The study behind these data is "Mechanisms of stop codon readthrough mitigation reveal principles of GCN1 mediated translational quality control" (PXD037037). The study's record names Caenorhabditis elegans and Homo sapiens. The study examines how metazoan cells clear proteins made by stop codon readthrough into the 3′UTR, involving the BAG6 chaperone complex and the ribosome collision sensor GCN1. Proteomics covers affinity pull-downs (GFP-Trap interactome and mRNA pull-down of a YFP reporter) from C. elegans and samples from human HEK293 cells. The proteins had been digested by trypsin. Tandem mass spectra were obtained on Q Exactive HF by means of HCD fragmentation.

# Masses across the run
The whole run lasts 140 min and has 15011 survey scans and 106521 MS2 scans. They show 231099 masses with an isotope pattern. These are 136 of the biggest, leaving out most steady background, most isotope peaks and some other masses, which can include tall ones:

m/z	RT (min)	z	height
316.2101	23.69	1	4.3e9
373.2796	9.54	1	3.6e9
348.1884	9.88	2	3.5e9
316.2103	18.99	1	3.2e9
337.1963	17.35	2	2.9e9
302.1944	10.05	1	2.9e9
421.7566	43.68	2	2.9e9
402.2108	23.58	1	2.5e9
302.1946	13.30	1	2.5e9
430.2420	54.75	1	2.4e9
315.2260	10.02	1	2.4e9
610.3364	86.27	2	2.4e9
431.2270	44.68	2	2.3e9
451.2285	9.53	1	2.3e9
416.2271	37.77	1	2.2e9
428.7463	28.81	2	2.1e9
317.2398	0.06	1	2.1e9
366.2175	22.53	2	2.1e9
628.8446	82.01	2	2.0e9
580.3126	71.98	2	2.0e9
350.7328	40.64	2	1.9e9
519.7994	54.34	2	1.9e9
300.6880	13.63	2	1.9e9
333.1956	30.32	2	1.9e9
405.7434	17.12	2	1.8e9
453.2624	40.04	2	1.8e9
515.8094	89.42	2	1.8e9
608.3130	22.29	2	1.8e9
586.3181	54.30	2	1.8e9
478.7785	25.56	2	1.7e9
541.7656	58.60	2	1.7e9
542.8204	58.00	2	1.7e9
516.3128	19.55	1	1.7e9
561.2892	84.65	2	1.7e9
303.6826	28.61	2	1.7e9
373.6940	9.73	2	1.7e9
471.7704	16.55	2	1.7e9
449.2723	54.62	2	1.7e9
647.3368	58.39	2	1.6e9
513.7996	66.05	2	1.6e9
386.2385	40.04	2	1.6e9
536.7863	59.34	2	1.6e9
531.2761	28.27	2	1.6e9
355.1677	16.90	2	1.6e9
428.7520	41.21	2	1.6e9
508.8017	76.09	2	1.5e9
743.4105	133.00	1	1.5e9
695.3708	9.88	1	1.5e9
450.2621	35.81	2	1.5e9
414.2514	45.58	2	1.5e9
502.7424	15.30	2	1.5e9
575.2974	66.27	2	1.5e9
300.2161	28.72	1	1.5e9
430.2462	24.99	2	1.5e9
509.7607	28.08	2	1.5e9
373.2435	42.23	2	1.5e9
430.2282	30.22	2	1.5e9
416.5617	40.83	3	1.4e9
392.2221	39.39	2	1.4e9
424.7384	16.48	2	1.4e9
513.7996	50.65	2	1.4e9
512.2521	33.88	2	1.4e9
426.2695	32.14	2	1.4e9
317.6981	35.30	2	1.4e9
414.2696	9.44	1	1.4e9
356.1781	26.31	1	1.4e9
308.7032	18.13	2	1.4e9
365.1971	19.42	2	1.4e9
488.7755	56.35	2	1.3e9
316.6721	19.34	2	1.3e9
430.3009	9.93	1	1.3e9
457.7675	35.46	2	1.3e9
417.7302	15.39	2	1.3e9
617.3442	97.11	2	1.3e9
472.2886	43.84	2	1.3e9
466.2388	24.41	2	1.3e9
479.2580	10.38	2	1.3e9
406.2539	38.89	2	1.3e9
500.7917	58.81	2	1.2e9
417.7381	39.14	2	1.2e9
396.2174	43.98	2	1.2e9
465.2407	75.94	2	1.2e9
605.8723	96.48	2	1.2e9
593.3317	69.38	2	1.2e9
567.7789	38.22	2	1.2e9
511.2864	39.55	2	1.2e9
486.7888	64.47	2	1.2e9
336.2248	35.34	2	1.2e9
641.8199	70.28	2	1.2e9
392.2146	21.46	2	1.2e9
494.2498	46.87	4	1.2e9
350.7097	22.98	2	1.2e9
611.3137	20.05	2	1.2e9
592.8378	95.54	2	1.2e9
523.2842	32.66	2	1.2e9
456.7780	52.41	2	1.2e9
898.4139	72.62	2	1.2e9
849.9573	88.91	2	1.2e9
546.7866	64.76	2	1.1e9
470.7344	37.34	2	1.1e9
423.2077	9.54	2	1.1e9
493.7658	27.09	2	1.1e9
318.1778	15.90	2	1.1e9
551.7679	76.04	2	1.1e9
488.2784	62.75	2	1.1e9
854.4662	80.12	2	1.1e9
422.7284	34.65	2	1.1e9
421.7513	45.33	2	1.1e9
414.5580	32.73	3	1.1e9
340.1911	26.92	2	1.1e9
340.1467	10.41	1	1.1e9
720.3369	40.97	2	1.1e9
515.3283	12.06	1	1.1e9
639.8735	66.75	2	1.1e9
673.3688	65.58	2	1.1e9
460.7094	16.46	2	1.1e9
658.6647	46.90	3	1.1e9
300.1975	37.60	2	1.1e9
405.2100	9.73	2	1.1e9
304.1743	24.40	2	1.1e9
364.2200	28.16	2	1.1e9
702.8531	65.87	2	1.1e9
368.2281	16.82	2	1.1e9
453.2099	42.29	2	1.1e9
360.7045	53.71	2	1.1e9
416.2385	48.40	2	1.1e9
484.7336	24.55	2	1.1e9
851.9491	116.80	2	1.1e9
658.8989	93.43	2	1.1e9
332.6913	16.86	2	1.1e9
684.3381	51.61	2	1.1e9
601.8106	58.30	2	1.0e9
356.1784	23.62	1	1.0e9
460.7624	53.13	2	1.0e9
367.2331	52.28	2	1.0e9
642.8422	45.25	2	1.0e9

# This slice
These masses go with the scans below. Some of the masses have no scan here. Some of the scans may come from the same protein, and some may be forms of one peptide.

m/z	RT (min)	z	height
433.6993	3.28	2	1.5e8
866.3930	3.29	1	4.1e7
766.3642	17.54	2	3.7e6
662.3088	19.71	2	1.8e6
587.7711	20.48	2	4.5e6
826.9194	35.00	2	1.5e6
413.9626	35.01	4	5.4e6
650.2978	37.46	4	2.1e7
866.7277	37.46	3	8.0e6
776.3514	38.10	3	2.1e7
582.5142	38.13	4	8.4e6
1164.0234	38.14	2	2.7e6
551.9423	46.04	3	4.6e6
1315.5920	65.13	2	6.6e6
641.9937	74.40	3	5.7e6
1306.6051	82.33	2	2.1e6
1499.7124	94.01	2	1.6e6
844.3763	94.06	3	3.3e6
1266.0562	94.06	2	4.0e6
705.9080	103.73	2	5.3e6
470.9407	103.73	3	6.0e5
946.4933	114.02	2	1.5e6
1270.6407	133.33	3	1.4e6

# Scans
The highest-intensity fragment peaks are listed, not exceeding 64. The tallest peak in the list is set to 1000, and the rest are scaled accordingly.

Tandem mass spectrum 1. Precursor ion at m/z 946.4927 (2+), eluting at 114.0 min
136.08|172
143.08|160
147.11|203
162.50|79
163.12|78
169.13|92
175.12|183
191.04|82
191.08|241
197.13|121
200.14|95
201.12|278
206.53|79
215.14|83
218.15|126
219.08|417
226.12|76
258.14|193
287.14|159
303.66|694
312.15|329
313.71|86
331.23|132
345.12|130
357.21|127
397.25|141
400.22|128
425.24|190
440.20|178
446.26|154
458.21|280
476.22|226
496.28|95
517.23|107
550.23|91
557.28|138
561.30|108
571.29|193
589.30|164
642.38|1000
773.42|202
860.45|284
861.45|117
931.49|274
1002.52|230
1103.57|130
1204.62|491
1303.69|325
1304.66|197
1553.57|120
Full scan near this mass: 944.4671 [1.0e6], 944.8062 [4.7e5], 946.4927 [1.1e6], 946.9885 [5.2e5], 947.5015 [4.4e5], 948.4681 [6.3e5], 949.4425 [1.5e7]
Possible sequences:
1) SMISGLVTTAASMPVDIAK | 99%
Identified fragments: 147.11 [y1]; 218.15 [y2]; 331.23 [y3]; 446.26 [y4]; 642.38 [y6]; 773.42 [y7]; 860.45 [y8]; 931.49 [y9]; 1002.52 [y10]; 1103.57 [y11]; 1204.62 [y12]; 1303.69 [y13]; 219.08 [b2]; 476.22 [b5]; 589.30 [b6]; 200.14 [y2-H2O]; 201.12 [y2-NH3]; 458.21 [b5-H2O]; 571.29 [b6-H2O]; 191.08 [a2]; 561.30 [a6]; 143.08 [internal AA]; 169.13 [internal PV-CO]; 197.13 [internal PV]; 258.14 [internal ISG]; 312.15 [internal PVD]; 357.21 [internal SGLV]; 425.24 [internal PVDI]

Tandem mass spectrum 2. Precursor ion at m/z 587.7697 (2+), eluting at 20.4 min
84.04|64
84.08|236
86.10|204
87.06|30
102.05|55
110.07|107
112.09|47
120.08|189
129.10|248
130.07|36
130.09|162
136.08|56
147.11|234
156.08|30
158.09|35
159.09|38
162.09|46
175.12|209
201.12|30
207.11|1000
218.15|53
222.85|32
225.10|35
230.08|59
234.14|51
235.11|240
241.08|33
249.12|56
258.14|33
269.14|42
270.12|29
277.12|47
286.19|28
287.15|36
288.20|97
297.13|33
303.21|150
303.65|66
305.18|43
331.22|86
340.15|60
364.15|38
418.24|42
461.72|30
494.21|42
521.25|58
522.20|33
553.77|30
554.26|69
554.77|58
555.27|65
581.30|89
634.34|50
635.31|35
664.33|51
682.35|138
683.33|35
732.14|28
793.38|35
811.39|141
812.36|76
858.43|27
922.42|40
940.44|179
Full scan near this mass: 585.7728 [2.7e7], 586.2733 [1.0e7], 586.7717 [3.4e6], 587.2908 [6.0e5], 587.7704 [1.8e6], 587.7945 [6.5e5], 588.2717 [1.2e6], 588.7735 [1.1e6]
Possible sequences:
1) SFEETYDRK | 99%
Identified fragments: 147.11 [y1]; 303.21 [y2]; 418.24 [y3]; 581.30 [y4]; 682.35 [y5]; 811.39 [y6]; 940.44 [y7]; 235.11 [b2]; 364.15 [b3]; 129.10 [y1-H2O]; 130.09 [y1-NH3]; 286.19 [y2-NH3]; 664.33 [y5-H2O]; 793.38 [y6-H2O]; 922.42 [y7-H2O]; 461.72 [y7-H2O^2]; 207.11 [a2]; 249.12 [internal FE-CO]; 277.12 [internal FE]; 84.04 [Imm-E-H2O]; 84.08 [Imm-K-NH3]; 102.05 [Imm-E]; 112.09 [Imm-R-NH3]; 120.08 [Imm-F]; 136.08 [Imm-Y]
Probably co-isolated: QWSHISESAK, charge 2, m/z 586.79; its peaks: 218.15 [y2]; 305.18 [y3]; 521.25 [y5]; 634.34 [y6]; 858.43 [y8]

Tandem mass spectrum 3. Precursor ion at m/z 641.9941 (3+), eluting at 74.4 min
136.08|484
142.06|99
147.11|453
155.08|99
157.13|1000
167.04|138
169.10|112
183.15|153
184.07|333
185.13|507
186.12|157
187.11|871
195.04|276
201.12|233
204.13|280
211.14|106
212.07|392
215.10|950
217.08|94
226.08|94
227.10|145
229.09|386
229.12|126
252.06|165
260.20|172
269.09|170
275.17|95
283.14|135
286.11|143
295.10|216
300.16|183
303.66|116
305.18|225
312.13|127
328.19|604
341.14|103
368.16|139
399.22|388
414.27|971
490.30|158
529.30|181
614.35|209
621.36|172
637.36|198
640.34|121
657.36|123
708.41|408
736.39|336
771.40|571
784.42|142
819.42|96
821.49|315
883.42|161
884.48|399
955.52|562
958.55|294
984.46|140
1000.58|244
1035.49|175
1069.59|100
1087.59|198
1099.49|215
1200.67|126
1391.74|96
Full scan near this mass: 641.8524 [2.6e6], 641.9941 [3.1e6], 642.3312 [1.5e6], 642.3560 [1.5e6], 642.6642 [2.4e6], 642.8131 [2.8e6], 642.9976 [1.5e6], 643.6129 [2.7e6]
Possible sequences:
1) NNGAGYFLEHLAFKGTK(+57.02) | 65%
2) NNGAGYFLEHLAFK(+57.02)GTK | 10%
3) something unlisted | 25%
Positional isomers that this scan does not fully resolve.
Identified fragments, assuming the first: 204.13 [y1]; 305.18 [y2]; 490.30 [y4]; 637.36 [y5]; 708.41 [y6]; 821.49 [y7]; 958.55 [y8]; 1087.59 [y9]; 1200.67 [y10]; 784.42 [y13^2]; 229.09 [b2]; 286.11 [b3]; 186.12 [y1-H2O]; 187.11 [y1-NH3]; 1069.59 [y9-H2O]; 212.07 [b2-NH3]; 269.09 [b3-NH3]; 368.16 [internal GYF]; 136.08 [Imm-Y]

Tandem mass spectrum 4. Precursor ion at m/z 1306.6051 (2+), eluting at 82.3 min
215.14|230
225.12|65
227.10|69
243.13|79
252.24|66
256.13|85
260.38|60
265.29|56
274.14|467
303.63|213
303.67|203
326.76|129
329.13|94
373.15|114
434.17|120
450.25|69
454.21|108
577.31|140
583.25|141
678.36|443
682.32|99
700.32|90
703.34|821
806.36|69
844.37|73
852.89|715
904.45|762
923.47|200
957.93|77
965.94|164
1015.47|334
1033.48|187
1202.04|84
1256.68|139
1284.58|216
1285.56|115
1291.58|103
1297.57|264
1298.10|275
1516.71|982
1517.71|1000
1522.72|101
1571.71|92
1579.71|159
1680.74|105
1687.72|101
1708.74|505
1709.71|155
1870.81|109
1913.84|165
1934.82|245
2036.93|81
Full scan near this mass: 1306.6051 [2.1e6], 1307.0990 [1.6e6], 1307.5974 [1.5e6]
Possible sequences:
1) (-17.03)-QVWGEVPEPSDRSEEPETPAAYR | 90%
Identified fragments: 577.31 [y5]; 678.36 [y6]; 904.45 [y8]; 1033.48 [y9]; 703.34 [y12^2]; 852.89 [y15^2]; 965.94 [y17^2]; 1015.47 [y18^2]; 454.21 [b4]; 583.25 [b5]; 682.32 [b6]; 1579.71 [b14]; 1708.74 [b15]; 1934.82 [b17]; 1913.84 [y17-NH3]; 1298.10 [p-NH3^2]; 227.10 [internal PE]; 373.15 [internal WGE]

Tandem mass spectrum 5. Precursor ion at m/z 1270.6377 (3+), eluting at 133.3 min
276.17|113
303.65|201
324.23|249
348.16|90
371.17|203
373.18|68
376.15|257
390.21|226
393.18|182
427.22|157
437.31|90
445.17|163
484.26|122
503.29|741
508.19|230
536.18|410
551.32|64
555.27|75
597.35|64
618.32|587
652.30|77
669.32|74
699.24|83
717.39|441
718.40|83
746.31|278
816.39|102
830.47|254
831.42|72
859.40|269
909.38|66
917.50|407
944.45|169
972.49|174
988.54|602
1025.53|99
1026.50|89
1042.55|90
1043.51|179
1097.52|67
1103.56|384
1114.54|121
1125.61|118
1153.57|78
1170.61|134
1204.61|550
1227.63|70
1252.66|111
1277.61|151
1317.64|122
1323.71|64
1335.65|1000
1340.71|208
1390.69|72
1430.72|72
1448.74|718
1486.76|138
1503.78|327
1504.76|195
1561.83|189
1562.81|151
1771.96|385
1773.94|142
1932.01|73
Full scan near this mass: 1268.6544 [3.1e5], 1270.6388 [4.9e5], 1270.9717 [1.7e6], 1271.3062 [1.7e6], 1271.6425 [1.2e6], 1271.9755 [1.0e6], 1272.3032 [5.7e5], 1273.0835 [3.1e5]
Possible sequences:
1) LLPTLDQNFQVAYPDYC(+57.02)PLLIMTDASLVDLNTR | 99%
Identified fragments: 276.17 [y2]; 390.21 [y3]; 503.29 [y4]; 618.32 [y5]; 717.39 [y6]; 830.47 [y7]; 917.50 [y8]; 988.54 [y9]; 1103.56 [y10]; 1204.61 [y11]; 1335.65 [y12]; 1448.74 [y13]; 1561.83 [y14]; 1771.96 [y16]; 324.23 [b3]; 1042.55 [b9]; 1170.61 [b10]; 1340.71 [b12]; 1503.78 [b13]; 373.18 [y3-NH3]; 1317.64 [y12-H2O]; 1430.72 [y13-H2O]; 1025.53 [b9-NH3]; 1252.66 [b11-NH3]; 1486.76 [b13-NH3]; 371.17 [internal C(+57.02)PL]; 376.15 [internal YPD]; 427.22 [internal PTLD]; 437.31 [internal PLLI]; 484.26 [internal C(+57.02)PLL]; 536.18 [internal PDYC(+57.02)]; 555.27 [internal PTLDQ]; 669.32 [internal PTLDQN]; 746.31 [internal PDYC(+57.02)PL]

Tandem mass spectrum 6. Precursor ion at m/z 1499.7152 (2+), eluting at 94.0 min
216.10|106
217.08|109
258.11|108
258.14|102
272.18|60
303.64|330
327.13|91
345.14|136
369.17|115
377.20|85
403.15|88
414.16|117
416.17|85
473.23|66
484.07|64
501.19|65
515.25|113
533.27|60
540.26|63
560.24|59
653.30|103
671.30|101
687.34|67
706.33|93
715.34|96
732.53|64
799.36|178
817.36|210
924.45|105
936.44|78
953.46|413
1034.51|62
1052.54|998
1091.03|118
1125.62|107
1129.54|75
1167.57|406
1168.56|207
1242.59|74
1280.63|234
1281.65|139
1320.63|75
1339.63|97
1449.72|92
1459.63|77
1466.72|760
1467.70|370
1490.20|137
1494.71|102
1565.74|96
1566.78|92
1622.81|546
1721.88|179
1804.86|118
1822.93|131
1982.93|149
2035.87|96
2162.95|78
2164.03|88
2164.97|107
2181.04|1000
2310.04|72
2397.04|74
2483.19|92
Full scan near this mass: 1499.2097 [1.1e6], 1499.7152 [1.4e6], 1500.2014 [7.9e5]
Possible sequences:
1) VASEQSSQPTC(+57.02)TVGVWIDVGSRFETEK selected as M+1 | 99%
Identified fragments: 377.20 [y3]; 653.30 [y5]; 953.46 [y8]; 1052.54 [y9]; 1167.57 [y10]; 1280.63 [y11]; 1466.72 [y12]; 1622.81 [y14]; 1721.88 [y15]; 1822.93 [y16]; 1982.93 [y17]; 2181.04 [y19]; 1091.03 [y19^2]; 2483.19 [y22]; 258.14 [b3]; 515.25 [b5]; 817.36 [b8]; 936.44 [y8-NH3]; 1034.51 [y9-H2O]; 1449.72 [y12-NH3]; 2164.03 [y19-NH3]; 369.17 [b4-H2O]; 671.30 [b7-H2O]; 799.36 [b8-H2O]; 1490.20 [p-H2O^2]; 216.10 [internal QS]; 217.08 [internal SE]; 258.11 [internal EQ]; 327.13 [internal SEQ-H2O]; 345.14 [internal SEQ]; 416.17 [internal ASEQ]

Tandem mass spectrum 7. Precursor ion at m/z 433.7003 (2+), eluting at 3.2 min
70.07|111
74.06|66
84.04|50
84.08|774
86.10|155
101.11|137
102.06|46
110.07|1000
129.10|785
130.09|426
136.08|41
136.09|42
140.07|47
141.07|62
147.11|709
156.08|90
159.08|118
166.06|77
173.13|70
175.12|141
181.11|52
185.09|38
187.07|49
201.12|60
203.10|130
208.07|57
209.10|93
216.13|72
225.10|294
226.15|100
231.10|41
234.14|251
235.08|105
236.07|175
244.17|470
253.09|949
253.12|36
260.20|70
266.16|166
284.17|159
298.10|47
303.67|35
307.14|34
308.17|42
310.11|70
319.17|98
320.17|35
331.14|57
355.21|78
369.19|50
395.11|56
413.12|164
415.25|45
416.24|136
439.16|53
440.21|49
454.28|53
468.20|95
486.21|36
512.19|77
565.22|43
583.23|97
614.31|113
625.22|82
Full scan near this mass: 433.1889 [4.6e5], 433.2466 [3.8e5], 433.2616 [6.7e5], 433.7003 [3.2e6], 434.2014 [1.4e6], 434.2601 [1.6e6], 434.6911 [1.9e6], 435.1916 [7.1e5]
Possible sequences:
1) DHC(+57.02)VAHK | 99%
Identified fragments: 147.11 [y1]; 284.17 [y2]; 355.21 [y3]; 454.28 [y4]; 614.31 [y5]; 253.09 [b2]; 413.12 [b3]; 512.19 [b4]; 583.23 [b5]; 129.10 [y1-H2O]; 130.09 [y1-NH3]; 266.16 [y2-H2O]; 235.08 [b2-H2O]; 395.11 [b3-H2O]; 565.22 [b5-H2O]; 225.10 [a2]; 181.11 [internal AH-CO]; 209.10 [internal AH]; 298.10 [internal HC(+57.02)]; 308.17 [internal VAH]; 331.14 [internal C(+57.02)VA]; 468.20 [internal HC(+57.02)VA]; 84.08 [Imm-K-NH3]; 101.11 [Imm-K]; 110.07 [Imm-H]

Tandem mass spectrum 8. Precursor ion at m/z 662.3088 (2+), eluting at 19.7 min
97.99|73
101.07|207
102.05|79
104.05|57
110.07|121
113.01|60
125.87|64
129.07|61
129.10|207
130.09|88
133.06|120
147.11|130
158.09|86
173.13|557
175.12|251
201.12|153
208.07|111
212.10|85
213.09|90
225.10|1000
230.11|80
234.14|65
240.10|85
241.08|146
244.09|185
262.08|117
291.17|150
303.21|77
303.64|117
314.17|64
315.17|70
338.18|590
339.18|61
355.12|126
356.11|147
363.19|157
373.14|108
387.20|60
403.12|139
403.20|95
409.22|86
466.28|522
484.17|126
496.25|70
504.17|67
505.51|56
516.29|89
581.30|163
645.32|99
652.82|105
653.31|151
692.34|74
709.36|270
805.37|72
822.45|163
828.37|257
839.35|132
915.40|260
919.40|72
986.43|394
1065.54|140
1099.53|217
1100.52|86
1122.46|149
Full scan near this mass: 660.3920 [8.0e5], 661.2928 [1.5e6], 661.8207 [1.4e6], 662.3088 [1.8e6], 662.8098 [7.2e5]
Possible sequences:
1) SHIASPSPC(+57.02)PDR | 99%
Identified fragments: 175.12 [y1]; 387.20 [y3]; 828.37 [y7]; 915.40 [y8]; 986.43 [y9]; 1099.53 [y10]; 225.10 [b2]; 338.18 [b3]; 409.22 [b4]; 496.25 [b5]; 158.09 [y1-NH3]; 919.40 [b9-H2O]; 653.31 [p-H2O^2]; 110.07 [Imm-H]
Probably co-isolated: QEDQLQDYRK, charge 2, m/z 661.82; its peaks: 147.11 [y1]; 466.28 [y3]; 709.36 [y5]; 822.45 [y6]; 1065.54 [y8]

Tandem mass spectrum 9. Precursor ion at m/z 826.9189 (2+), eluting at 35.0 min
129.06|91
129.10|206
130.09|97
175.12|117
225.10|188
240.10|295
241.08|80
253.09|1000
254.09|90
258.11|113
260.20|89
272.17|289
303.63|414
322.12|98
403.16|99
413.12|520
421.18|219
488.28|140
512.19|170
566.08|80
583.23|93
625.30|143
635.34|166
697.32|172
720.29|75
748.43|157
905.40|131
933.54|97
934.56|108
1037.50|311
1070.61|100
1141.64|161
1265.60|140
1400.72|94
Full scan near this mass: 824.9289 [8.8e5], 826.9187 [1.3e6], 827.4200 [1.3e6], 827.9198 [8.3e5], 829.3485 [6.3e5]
Relative to scan 7, the neutral mass is about 786.44 Da heavier. The peaks in common include scan 7's b2, b3, b4 and b5. Moved by the same mass: scan 7's y1 to 933.54 (y7 here), y2 to 1070.61 (y8 here), y3 to 1141.64 (y9 here).
Possible sequences:
1) DHC(+57.02)VAHK(+57.02)LFNNLK | 90%
Identified fragments: 260.20 [y2]; 488.28 [y4]; 635.34 [y5]; 748.43 [y6]; 933.54 [y7]; 1070.61 [y8]; 1141.64 [y9]; 253.09 [b2]; 413.12 [b3]; 512.19 [b4]; 583.23 [b5]; 720.29 [b6]; 905.40 [b7]; 697.32 [b11^2]; 129.10 [y1-H2O]; 130.09 [y1-NH3]; 225.10 [a2]

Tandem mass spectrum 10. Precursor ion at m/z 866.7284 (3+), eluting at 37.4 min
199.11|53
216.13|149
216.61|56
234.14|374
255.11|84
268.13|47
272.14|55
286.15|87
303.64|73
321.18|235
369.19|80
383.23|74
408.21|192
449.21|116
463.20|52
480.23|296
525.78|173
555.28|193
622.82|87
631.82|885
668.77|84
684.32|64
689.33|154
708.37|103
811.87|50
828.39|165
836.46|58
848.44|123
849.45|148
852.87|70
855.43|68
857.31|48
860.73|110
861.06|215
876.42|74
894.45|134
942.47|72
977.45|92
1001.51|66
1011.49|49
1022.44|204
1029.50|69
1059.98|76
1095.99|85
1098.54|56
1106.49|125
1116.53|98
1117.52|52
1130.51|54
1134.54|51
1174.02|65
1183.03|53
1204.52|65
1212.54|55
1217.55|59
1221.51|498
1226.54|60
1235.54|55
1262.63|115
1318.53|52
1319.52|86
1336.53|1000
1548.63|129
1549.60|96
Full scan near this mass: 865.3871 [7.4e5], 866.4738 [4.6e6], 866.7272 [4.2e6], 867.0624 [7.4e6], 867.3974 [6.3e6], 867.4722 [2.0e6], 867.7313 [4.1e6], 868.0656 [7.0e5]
Possible sequences:
1) DRAHPAAEEEDDPDRPIEFSSSK | 99%
Identified fragments: 234.14 [y2]; 321.18 [y3]; 408.21 [y4]; 555.28 [y5]; 684.32 [y6]; 894.45 [y8]; 525.78 [y9^2]; 1262.63 [y11]; 631.82 [y11^2]; 689.33 [y12^2]; 1059.98 [y19^2]; 828.39 [y22^3]; 272.14 [b2]; 480.23 [b4]; 977.45 [b9]; 1106.49 [b10]; 1221.51 [b11]; 1336.53 [b12]; 668.77 [b12^2]; 1548.63 [b14]; 852.87 [b15^2]; 1022.44 [b18^2]; 1095.99 [b19^2]; 1183.03 [b21^2]; 1226.54 [b22^2]; 216.13 [y2-H2O]; 622.82 [y11-H2O^2]; 255.11 [b2-NH3]; 463.20 [b4-NH3]; 1318.53 [b12-H2O]; 1319.52 [b12-NH3]; 1130.51 [b20-H2O^2]; 1174.02 [b21-H2O^2]; 1217.55 [b22-H2O^2]; 860.73 [p-H2O^3]; 861.06 [p-NH3^3]; 369.19 [internal PDR]; 708.37 [internal PDRPIE]

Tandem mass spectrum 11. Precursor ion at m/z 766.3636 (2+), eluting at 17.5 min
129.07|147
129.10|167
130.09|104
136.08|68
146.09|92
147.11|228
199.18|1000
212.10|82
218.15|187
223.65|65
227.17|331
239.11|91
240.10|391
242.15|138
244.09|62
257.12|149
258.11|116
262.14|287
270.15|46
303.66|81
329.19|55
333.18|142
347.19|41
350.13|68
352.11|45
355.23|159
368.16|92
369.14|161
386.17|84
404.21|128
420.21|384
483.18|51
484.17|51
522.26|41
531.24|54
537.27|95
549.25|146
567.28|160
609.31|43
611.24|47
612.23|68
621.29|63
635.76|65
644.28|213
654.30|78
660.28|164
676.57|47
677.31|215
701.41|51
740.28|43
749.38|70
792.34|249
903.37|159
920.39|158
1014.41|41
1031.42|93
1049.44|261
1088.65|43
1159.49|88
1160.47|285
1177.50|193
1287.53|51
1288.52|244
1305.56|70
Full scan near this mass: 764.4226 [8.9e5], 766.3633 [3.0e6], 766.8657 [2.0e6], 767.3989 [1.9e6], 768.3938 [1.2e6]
Possible sequences:
1) IIQQEQDQESADK | 99%
Identified fragments: 147.11 [y1]; 262.14 [y2]; 333.18 [y3]; 420.21 [y4]; 549.25 [y5]; 677.31 [y6]; 792.34 [y7]; 920.39 [y8]; 1049.44 [y9]; 1177.50 [y10]; 1305.56 [y11]; 227.17 [b2]; 355.23 [b3]; 129.10 [y1-H2O]; 130.09 [y1-NH3]; 531.24 [y5-H2O]; 660.28 [y6-NH3]; 903.37 [y8-NH3]; 1031.42 [y9-H2O]; 1159.49 [y10-H2O]; 1160.47 [y10-NH3]; 1287.53 [y11-H2O]; 1288.52 [y11-NH3]; 644.28 [y11-H2O^2]; 199.18 [a2]; 240.10 [internal QE-H2O]; 242.15 [internal IQ]; 244.09 [internal QD]; 257.12 [internal QQ]; 258.11 [internal QE]; 368.16 [internal QQE-H2O]; 386.17 [internal QQE]

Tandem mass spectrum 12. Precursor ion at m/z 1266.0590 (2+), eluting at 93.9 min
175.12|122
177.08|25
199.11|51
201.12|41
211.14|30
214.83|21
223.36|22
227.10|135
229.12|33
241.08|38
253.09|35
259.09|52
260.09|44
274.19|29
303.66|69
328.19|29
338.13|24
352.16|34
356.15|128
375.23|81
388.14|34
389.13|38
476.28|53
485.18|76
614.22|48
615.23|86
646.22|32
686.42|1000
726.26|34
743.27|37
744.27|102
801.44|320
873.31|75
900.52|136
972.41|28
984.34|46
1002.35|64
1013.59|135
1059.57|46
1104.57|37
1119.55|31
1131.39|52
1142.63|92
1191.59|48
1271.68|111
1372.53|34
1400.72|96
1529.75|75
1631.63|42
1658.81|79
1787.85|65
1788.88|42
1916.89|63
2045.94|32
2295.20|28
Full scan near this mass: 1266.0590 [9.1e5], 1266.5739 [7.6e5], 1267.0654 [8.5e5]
Possible sequences:
1) SGDPEEEEEEEEELVDPLTTVR | 99%
Identified fragments: 175.12 [y1]; 274.19 [y2]; 375.23 [y3]; 476.28 [y4]; 686.42 [y6]; 801.44 [y7]; 900.52 [y8]; 1013.59 [y9]; 1142.63 [y10]; 1271.68 [y11]; 1400.72 [y12]; 1529.75 [y13]; 1658.81 [y14]; 1787.85 [y15]; 1916.89 [y16]; 2045.94 [y17]; 260.09 [b3]; 615.23 [b6]; 744.27 [b7]; 873.31 [b8]; 1002.35 [b9]; 1131.39 [b10]; 1631.63 [b14]; 726.26 [b7-H2O]; 984.34 [b9-H2O]; 199.11 [internal PE-CO]; 201.12 [internal TV]; 211.14 [internal PL]; 227.10 [internal PE]; 241.08 [internal EE-H2O]; 259.09 [internal EE]; 328.19 [internal LVD]; 338.13 [internal PEE-H2O]; 356.15 [internal PEE]; 485.18 [internal PEEE]; 743.27 [internal PEEEEE]

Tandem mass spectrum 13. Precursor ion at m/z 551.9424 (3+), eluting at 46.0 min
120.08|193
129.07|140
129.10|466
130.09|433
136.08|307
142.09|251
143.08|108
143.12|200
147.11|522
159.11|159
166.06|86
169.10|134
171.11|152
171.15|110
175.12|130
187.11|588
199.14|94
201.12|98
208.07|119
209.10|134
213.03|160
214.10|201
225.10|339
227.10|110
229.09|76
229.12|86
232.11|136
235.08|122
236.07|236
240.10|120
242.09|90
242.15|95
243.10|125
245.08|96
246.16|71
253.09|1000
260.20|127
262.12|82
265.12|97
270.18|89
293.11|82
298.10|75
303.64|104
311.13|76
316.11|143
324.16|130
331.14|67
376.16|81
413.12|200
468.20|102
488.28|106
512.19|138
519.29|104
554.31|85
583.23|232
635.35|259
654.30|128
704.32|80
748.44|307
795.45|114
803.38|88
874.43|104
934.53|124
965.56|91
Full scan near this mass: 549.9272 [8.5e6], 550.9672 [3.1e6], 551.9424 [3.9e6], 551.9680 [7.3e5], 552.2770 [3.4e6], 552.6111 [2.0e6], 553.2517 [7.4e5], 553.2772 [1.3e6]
Compared with scan 9, the neutral mass is about 0.98 Da heavier. The peaks in common include scan 9's b2, b3, b4, b5, y2, y4, y5 and y6. Moved by the same mass: that scan's y7 to 934.53.
Possible sequences:
1) DHC(+57.02)VAHK(+58.01)LFNNLK | 75%
2) something unlisted | 25%
Identified fragments: 147.11 [y1]; 260.20 [y2]; 488.28 [y4]; 635.35 [y5]; 748.44 [y6]; 934.53 [y7]; 253.09 [b2]; 413.12 [b3]; 512.19 [b4]; 583.23 [b5]; 129.10 [y1-H2O]; 130.09 [y1-NH3]; 235.08 [b2-H2O]; 225.10 [a2]; 331.14 [internal C(+57.02)VA]; 376.16 [internal FNN]; 468.20 [internal HC(+57.02)VA]; 120.08 [Imm-F]

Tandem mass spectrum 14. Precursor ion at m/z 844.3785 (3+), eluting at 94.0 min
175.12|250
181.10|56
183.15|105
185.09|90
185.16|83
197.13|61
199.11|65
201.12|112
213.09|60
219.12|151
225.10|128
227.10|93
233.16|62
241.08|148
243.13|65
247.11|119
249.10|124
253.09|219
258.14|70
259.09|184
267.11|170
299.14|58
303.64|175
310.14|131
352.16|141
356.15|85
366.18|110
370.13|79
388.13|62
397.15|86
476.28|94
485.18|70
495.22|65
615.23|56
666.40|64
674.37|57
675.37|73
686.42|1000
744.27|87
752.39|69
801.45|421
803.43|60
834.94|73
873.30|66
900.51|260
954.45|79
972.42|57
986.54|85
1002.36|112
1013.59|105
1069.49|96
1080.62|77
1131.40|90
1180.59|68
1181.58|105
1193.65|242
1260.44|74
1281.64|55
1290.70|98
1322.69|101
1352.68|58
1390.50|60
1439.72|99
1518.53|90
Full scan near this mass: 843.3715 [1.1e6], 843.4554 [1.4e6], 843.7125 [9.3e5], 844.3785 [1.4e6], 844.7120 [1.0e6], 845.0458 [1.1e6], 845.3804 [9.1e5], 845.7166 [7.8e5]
The same neutral mass as scan 12, at another charge and at about the same time. Recurring here: that scan's b9, b10, y1, y4, y6, y7, y8 and y9.
Possible sequences:
1) SGDPEEEEEEEEELVDPLTTVR | 99%
Identified fragments: 175.12 [y1]; 476.28 [y4]; 686.42 [y6]; 801.45 [y7]; 900.51 [y8]; 1013.59 [y9]; 615.23 [b6]; 744.27 [b7]; 1002.36 [b9]; 1131.40 [b10]; 1260.44 [b11]; 1518.53 [b13]; 356.15 [internal PEE]

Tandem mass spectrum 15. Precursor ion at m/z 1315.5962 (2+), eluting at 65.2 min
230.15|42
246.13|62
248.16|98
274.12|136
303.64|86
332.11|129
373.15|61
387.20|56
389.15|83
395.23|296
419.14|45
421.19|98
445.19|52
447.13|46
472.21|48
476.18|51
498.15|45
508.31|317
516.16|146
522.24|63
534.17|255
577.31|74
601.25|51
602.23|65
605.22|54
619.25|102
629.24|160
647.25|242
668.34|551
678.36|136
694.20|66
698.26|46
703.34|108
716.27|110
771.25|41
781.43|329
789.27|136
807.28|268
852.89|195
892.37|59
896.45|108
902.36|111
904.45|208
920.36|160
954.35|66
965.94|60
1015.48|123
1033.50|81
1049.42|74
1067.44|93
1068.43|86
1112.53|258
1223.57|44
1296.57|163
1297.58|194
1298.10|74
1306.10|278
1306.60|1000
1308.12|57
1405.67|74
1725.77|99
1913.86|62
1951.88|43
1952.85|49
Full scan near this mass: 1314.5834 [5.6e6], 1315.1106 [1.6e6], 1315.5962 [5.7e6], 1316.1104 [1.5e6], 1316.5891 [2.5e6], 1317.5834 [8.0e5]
Relative to scan 4, the neutral mass is about 17.98 Da heavier. The peaks in common include scan 4's y5, y6, y8, y9, y12^2, y15^2, y17^2 and y18^2.
Possible sequences:
1) Q(+0.98)VWGEVPEPSDRSEEPETPAAYR | 70%
2) QVWGEVPEPSDRSEEPETPAAYR selected as M+1 | 15%
3) something unlisted | 15%
Deamidation and a 13C precursor both add about 1 Da.
Identified fragments, assuming the first: 577.31 [y5]; 678.36 [y6]; 904.45 [y8]; 1033.50 [y9]; 1405.67 [y12]; 703.34 [y12^2]; 852.89 [y15^2]; 965.94 [y17^2]; 1015.48 [y18^2]; 472.21 [b4]; 1952.85 [b17]; 1913.86 [y17-NH3]; 387.20 [a3]; 1306.60 [p-H2O^2]; 373.15 [internal WGE]

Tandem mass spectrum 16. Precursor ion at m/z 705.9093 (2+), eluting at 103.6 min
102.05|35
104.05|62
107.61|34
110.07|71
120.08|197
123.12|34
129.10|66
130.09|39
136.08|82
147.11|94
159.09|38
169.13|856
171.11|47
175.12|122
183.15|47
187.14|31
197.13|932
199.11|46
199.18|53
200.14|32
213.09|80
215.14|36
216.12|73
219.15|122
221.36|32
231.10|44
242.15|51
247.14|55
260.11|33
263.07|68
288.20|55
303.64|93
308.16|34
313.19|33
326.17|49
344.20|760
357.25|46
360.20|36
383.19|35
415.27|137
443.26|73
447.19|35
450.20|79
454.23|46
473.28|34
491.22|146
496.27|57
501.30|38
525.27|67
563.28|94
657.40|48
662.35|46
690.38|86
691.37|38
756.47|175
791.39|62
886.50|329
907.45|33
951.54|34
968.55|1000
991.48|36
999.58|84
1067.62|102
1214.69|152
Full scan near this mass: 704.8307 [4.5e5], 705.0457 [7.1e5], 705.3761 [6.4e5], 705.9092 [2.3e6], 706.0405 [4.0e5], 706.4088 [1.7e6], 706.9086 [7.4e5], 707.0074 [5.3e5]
Possible sequences:
1) PVFVPDVALIANR | 99%
Identified fragments: 175.12 [y1]; 360.20 [y3]; 473.28 [y4]; 657.40 [y6]; 756.47 [y7]; 968.55 [y9]; 1067.62 [y10]; 1214.69 [y11]; 197.13 [b2]; 344.20 [b3]; 443.26 [b4]; 169.13 [a2]; 415.27 [a4]; 171.11 [internal VA]; 213.09 [internal PD]; 219.15 [internal VF-CO]; 247.14 [internal VF]; 383.19 [internal PDVA]; 120.08 [Imm-F]

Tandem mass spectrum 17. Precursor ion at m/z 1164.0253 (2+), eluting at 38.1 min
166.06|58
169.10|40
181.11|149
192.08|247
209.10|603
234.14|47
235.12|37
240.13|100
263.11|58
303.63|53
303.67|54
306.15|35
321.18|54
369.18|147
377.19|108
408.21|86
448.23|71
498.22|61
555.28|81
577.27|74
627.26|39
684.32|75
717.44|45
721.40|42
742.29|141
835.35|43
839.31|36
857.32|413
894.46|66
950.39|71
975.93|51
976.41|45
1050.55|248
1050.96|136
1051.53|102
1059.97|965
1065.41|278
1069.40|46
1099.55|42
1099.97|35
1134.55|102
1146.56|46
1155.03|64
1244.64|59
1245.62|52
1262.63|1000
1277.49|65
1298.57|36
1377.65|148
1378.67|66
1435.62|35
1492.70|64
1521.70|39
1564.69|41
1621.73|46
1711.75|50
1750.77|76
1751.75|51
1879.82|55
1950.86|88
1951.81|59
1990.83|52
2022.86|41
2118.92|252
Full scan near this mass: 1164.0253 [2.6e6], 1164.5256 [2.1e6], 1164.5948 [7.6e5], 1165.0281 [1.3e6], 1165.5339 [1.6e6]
Against scan 10, the neutral mass is about 271.13 Da lighter. Shared peaks include that scan's y2, y3, y4, y5, y6, y8, y11 and y19^2. Moved by the same mass: scan 10's b4 to 209.10 (b2 here), b10 to 835.35 (b8 here), b11 to 950.39 (b9 here), b12 to 1065.41 (b10 here), b14 to 1277.49 (b12 here).
Possible sequences:
1) AHPAAEEEDDPDRPIEFSSSK | 99%
Identified fragments: 234.14 [y2]; 321.18 [y3]; 408.21 [y4]; 555.28 [y5]; 684.32 [y6]; 894.46 [y8]; 1050.55 [y9]; 1262.63 [y11]; 1377.65 [y12]; 1492.70 [y13]; 1621.73 [y14]; 1750.77 [y15]; 1879.82 [y16]; 1950.86 [y17]; 975.93 [y17^2]; 2118.92 [y19]; 1059.97 [y19^2]; 209.10 [b2]; 306.15 [b3]; 377.19 [b4]; 448.23 [b5]; 577.27 [b6]; 835.35 [b8]; 950.39 [b9]; 1065.41 [b10]; 1277.49 [b12]; 1244.64 [y11-H2O]; 1245.62 [y11-NH3]; 1050.96 [y19-H2O^2]; 181.11 [a2]; 1155.03 [p-H2O^2]; 169.10 [internal PA]; 235.12 [internal HP]; 240.13 [internal PAA]; 369.18 [internal PAAE]; 498.22 [internal PAAEE]; 627.26 [internal PAAEEE]

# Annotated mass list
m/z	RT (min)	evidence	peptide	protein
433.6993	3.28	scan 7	DHC(+57.02)VAHK	UQCRH (or a close relative)
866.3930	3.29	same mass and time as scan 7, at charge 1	DHC(+57.02)VAHK	UQCRH (or a close relative)
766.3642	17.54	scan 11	IIQQEQDQESADK	OFD1
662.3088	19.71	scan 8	SHIASPSPC(+57.02)PDR	OFD1
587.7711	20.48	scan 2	SFEETYDRK	OFD1
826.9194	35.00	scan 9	DHC(+57.02)VAHK(+57.02)LFNNLK	UQCRH (or a close relative)
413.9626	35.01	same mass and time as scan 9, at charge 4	DHC(+57.02)VAHK(+57.02)LFNNLK	UQCRH (or a close relative)
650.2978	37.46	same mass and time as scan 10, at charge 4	DRAHPAAEEEDDPDRPIEFSSSK	UQCC4
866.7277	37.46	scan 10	DRAHPAAEEEDDPDRPIEFSSSK	UQCC4
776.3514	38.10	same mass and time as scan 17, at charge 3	AHPAAEEEDDPDRPIEFSSSK	UQCC4
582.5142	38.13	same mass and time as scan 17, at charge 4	AHPAAEEEDDPDRPIEFSSSK	UQCC4
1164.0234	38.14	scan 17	AHPAAEEEDDPDRPIEFSSSK	UQCC4
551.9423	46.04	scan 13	DHC(+57.02)VAHK(+58.01)LFNNLK (uncertain)	UQCRH (or a close relative), if the peptide is right
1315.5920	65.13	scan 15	Q(+0.98)VWGEVPEPSDRSEEPETPAAYR (uncertain)	UQCC4
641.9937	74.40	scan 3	NNGAGYFLEHLAFKGTK(+57.02) (uncertain)	UQCRC1, if the peptide is right
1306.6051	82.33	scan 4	(-17.03)-QVWGEVPEPSDRSEEPETPAAYR	UQCC4
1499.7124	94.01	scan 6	VASEQSSQPTC(+57.02)TVGVWIDVGSRFETEK selected as M+1	UQCRC1
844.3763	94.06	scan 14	SGDPEEEEEEEEELVDPLTTVR	UQCRH (or a close relative)
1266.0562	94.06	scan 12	SGDPEEEEEEEEELVDPLTTVR	UQCRH (or a close relative)
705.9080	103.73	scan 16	PVFVPDVALIANR	POMGNT2
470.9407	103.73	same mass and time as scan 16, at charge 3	PVFVPDVALIANR	POMGNT2
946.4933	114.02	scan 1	SMISGLVTTAASMPVDIAK	SLC25A11
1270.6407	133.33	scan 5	LLPTLDQNFQVAYPDYC(+57.02)PLLIMTDASLVDLNTR	MTARC2

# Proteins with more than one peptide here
- Scans 2, 8 and 11: 3 peptides of Centriole and centriolar satellite protein OFD1 (OFD1, O75665, Homo sapiens). These scans cover residues 337-345, 758-769 and 964-976 of its 1012 residues.
- Scans 4, 10, 15 and 17: 3 peptides of Ubiquinol-cytochrome c reductase complex assembly factor 4 (UQCC4, Q4G0I0, Homo sapiens). These scans cover residues 34-56 and 107-129 of its 132 residues.
- Scans 7, 9, 12 and 14: 3 peptides of Cytochrome b-c1 complex subunit 6, mitochondrial (UQCRH, P07919, Homo sapiens). These scans cover residues 13-34 and 79-91 of its 91 residues. Each could also come from a close relative. Scan 13 may belong here too.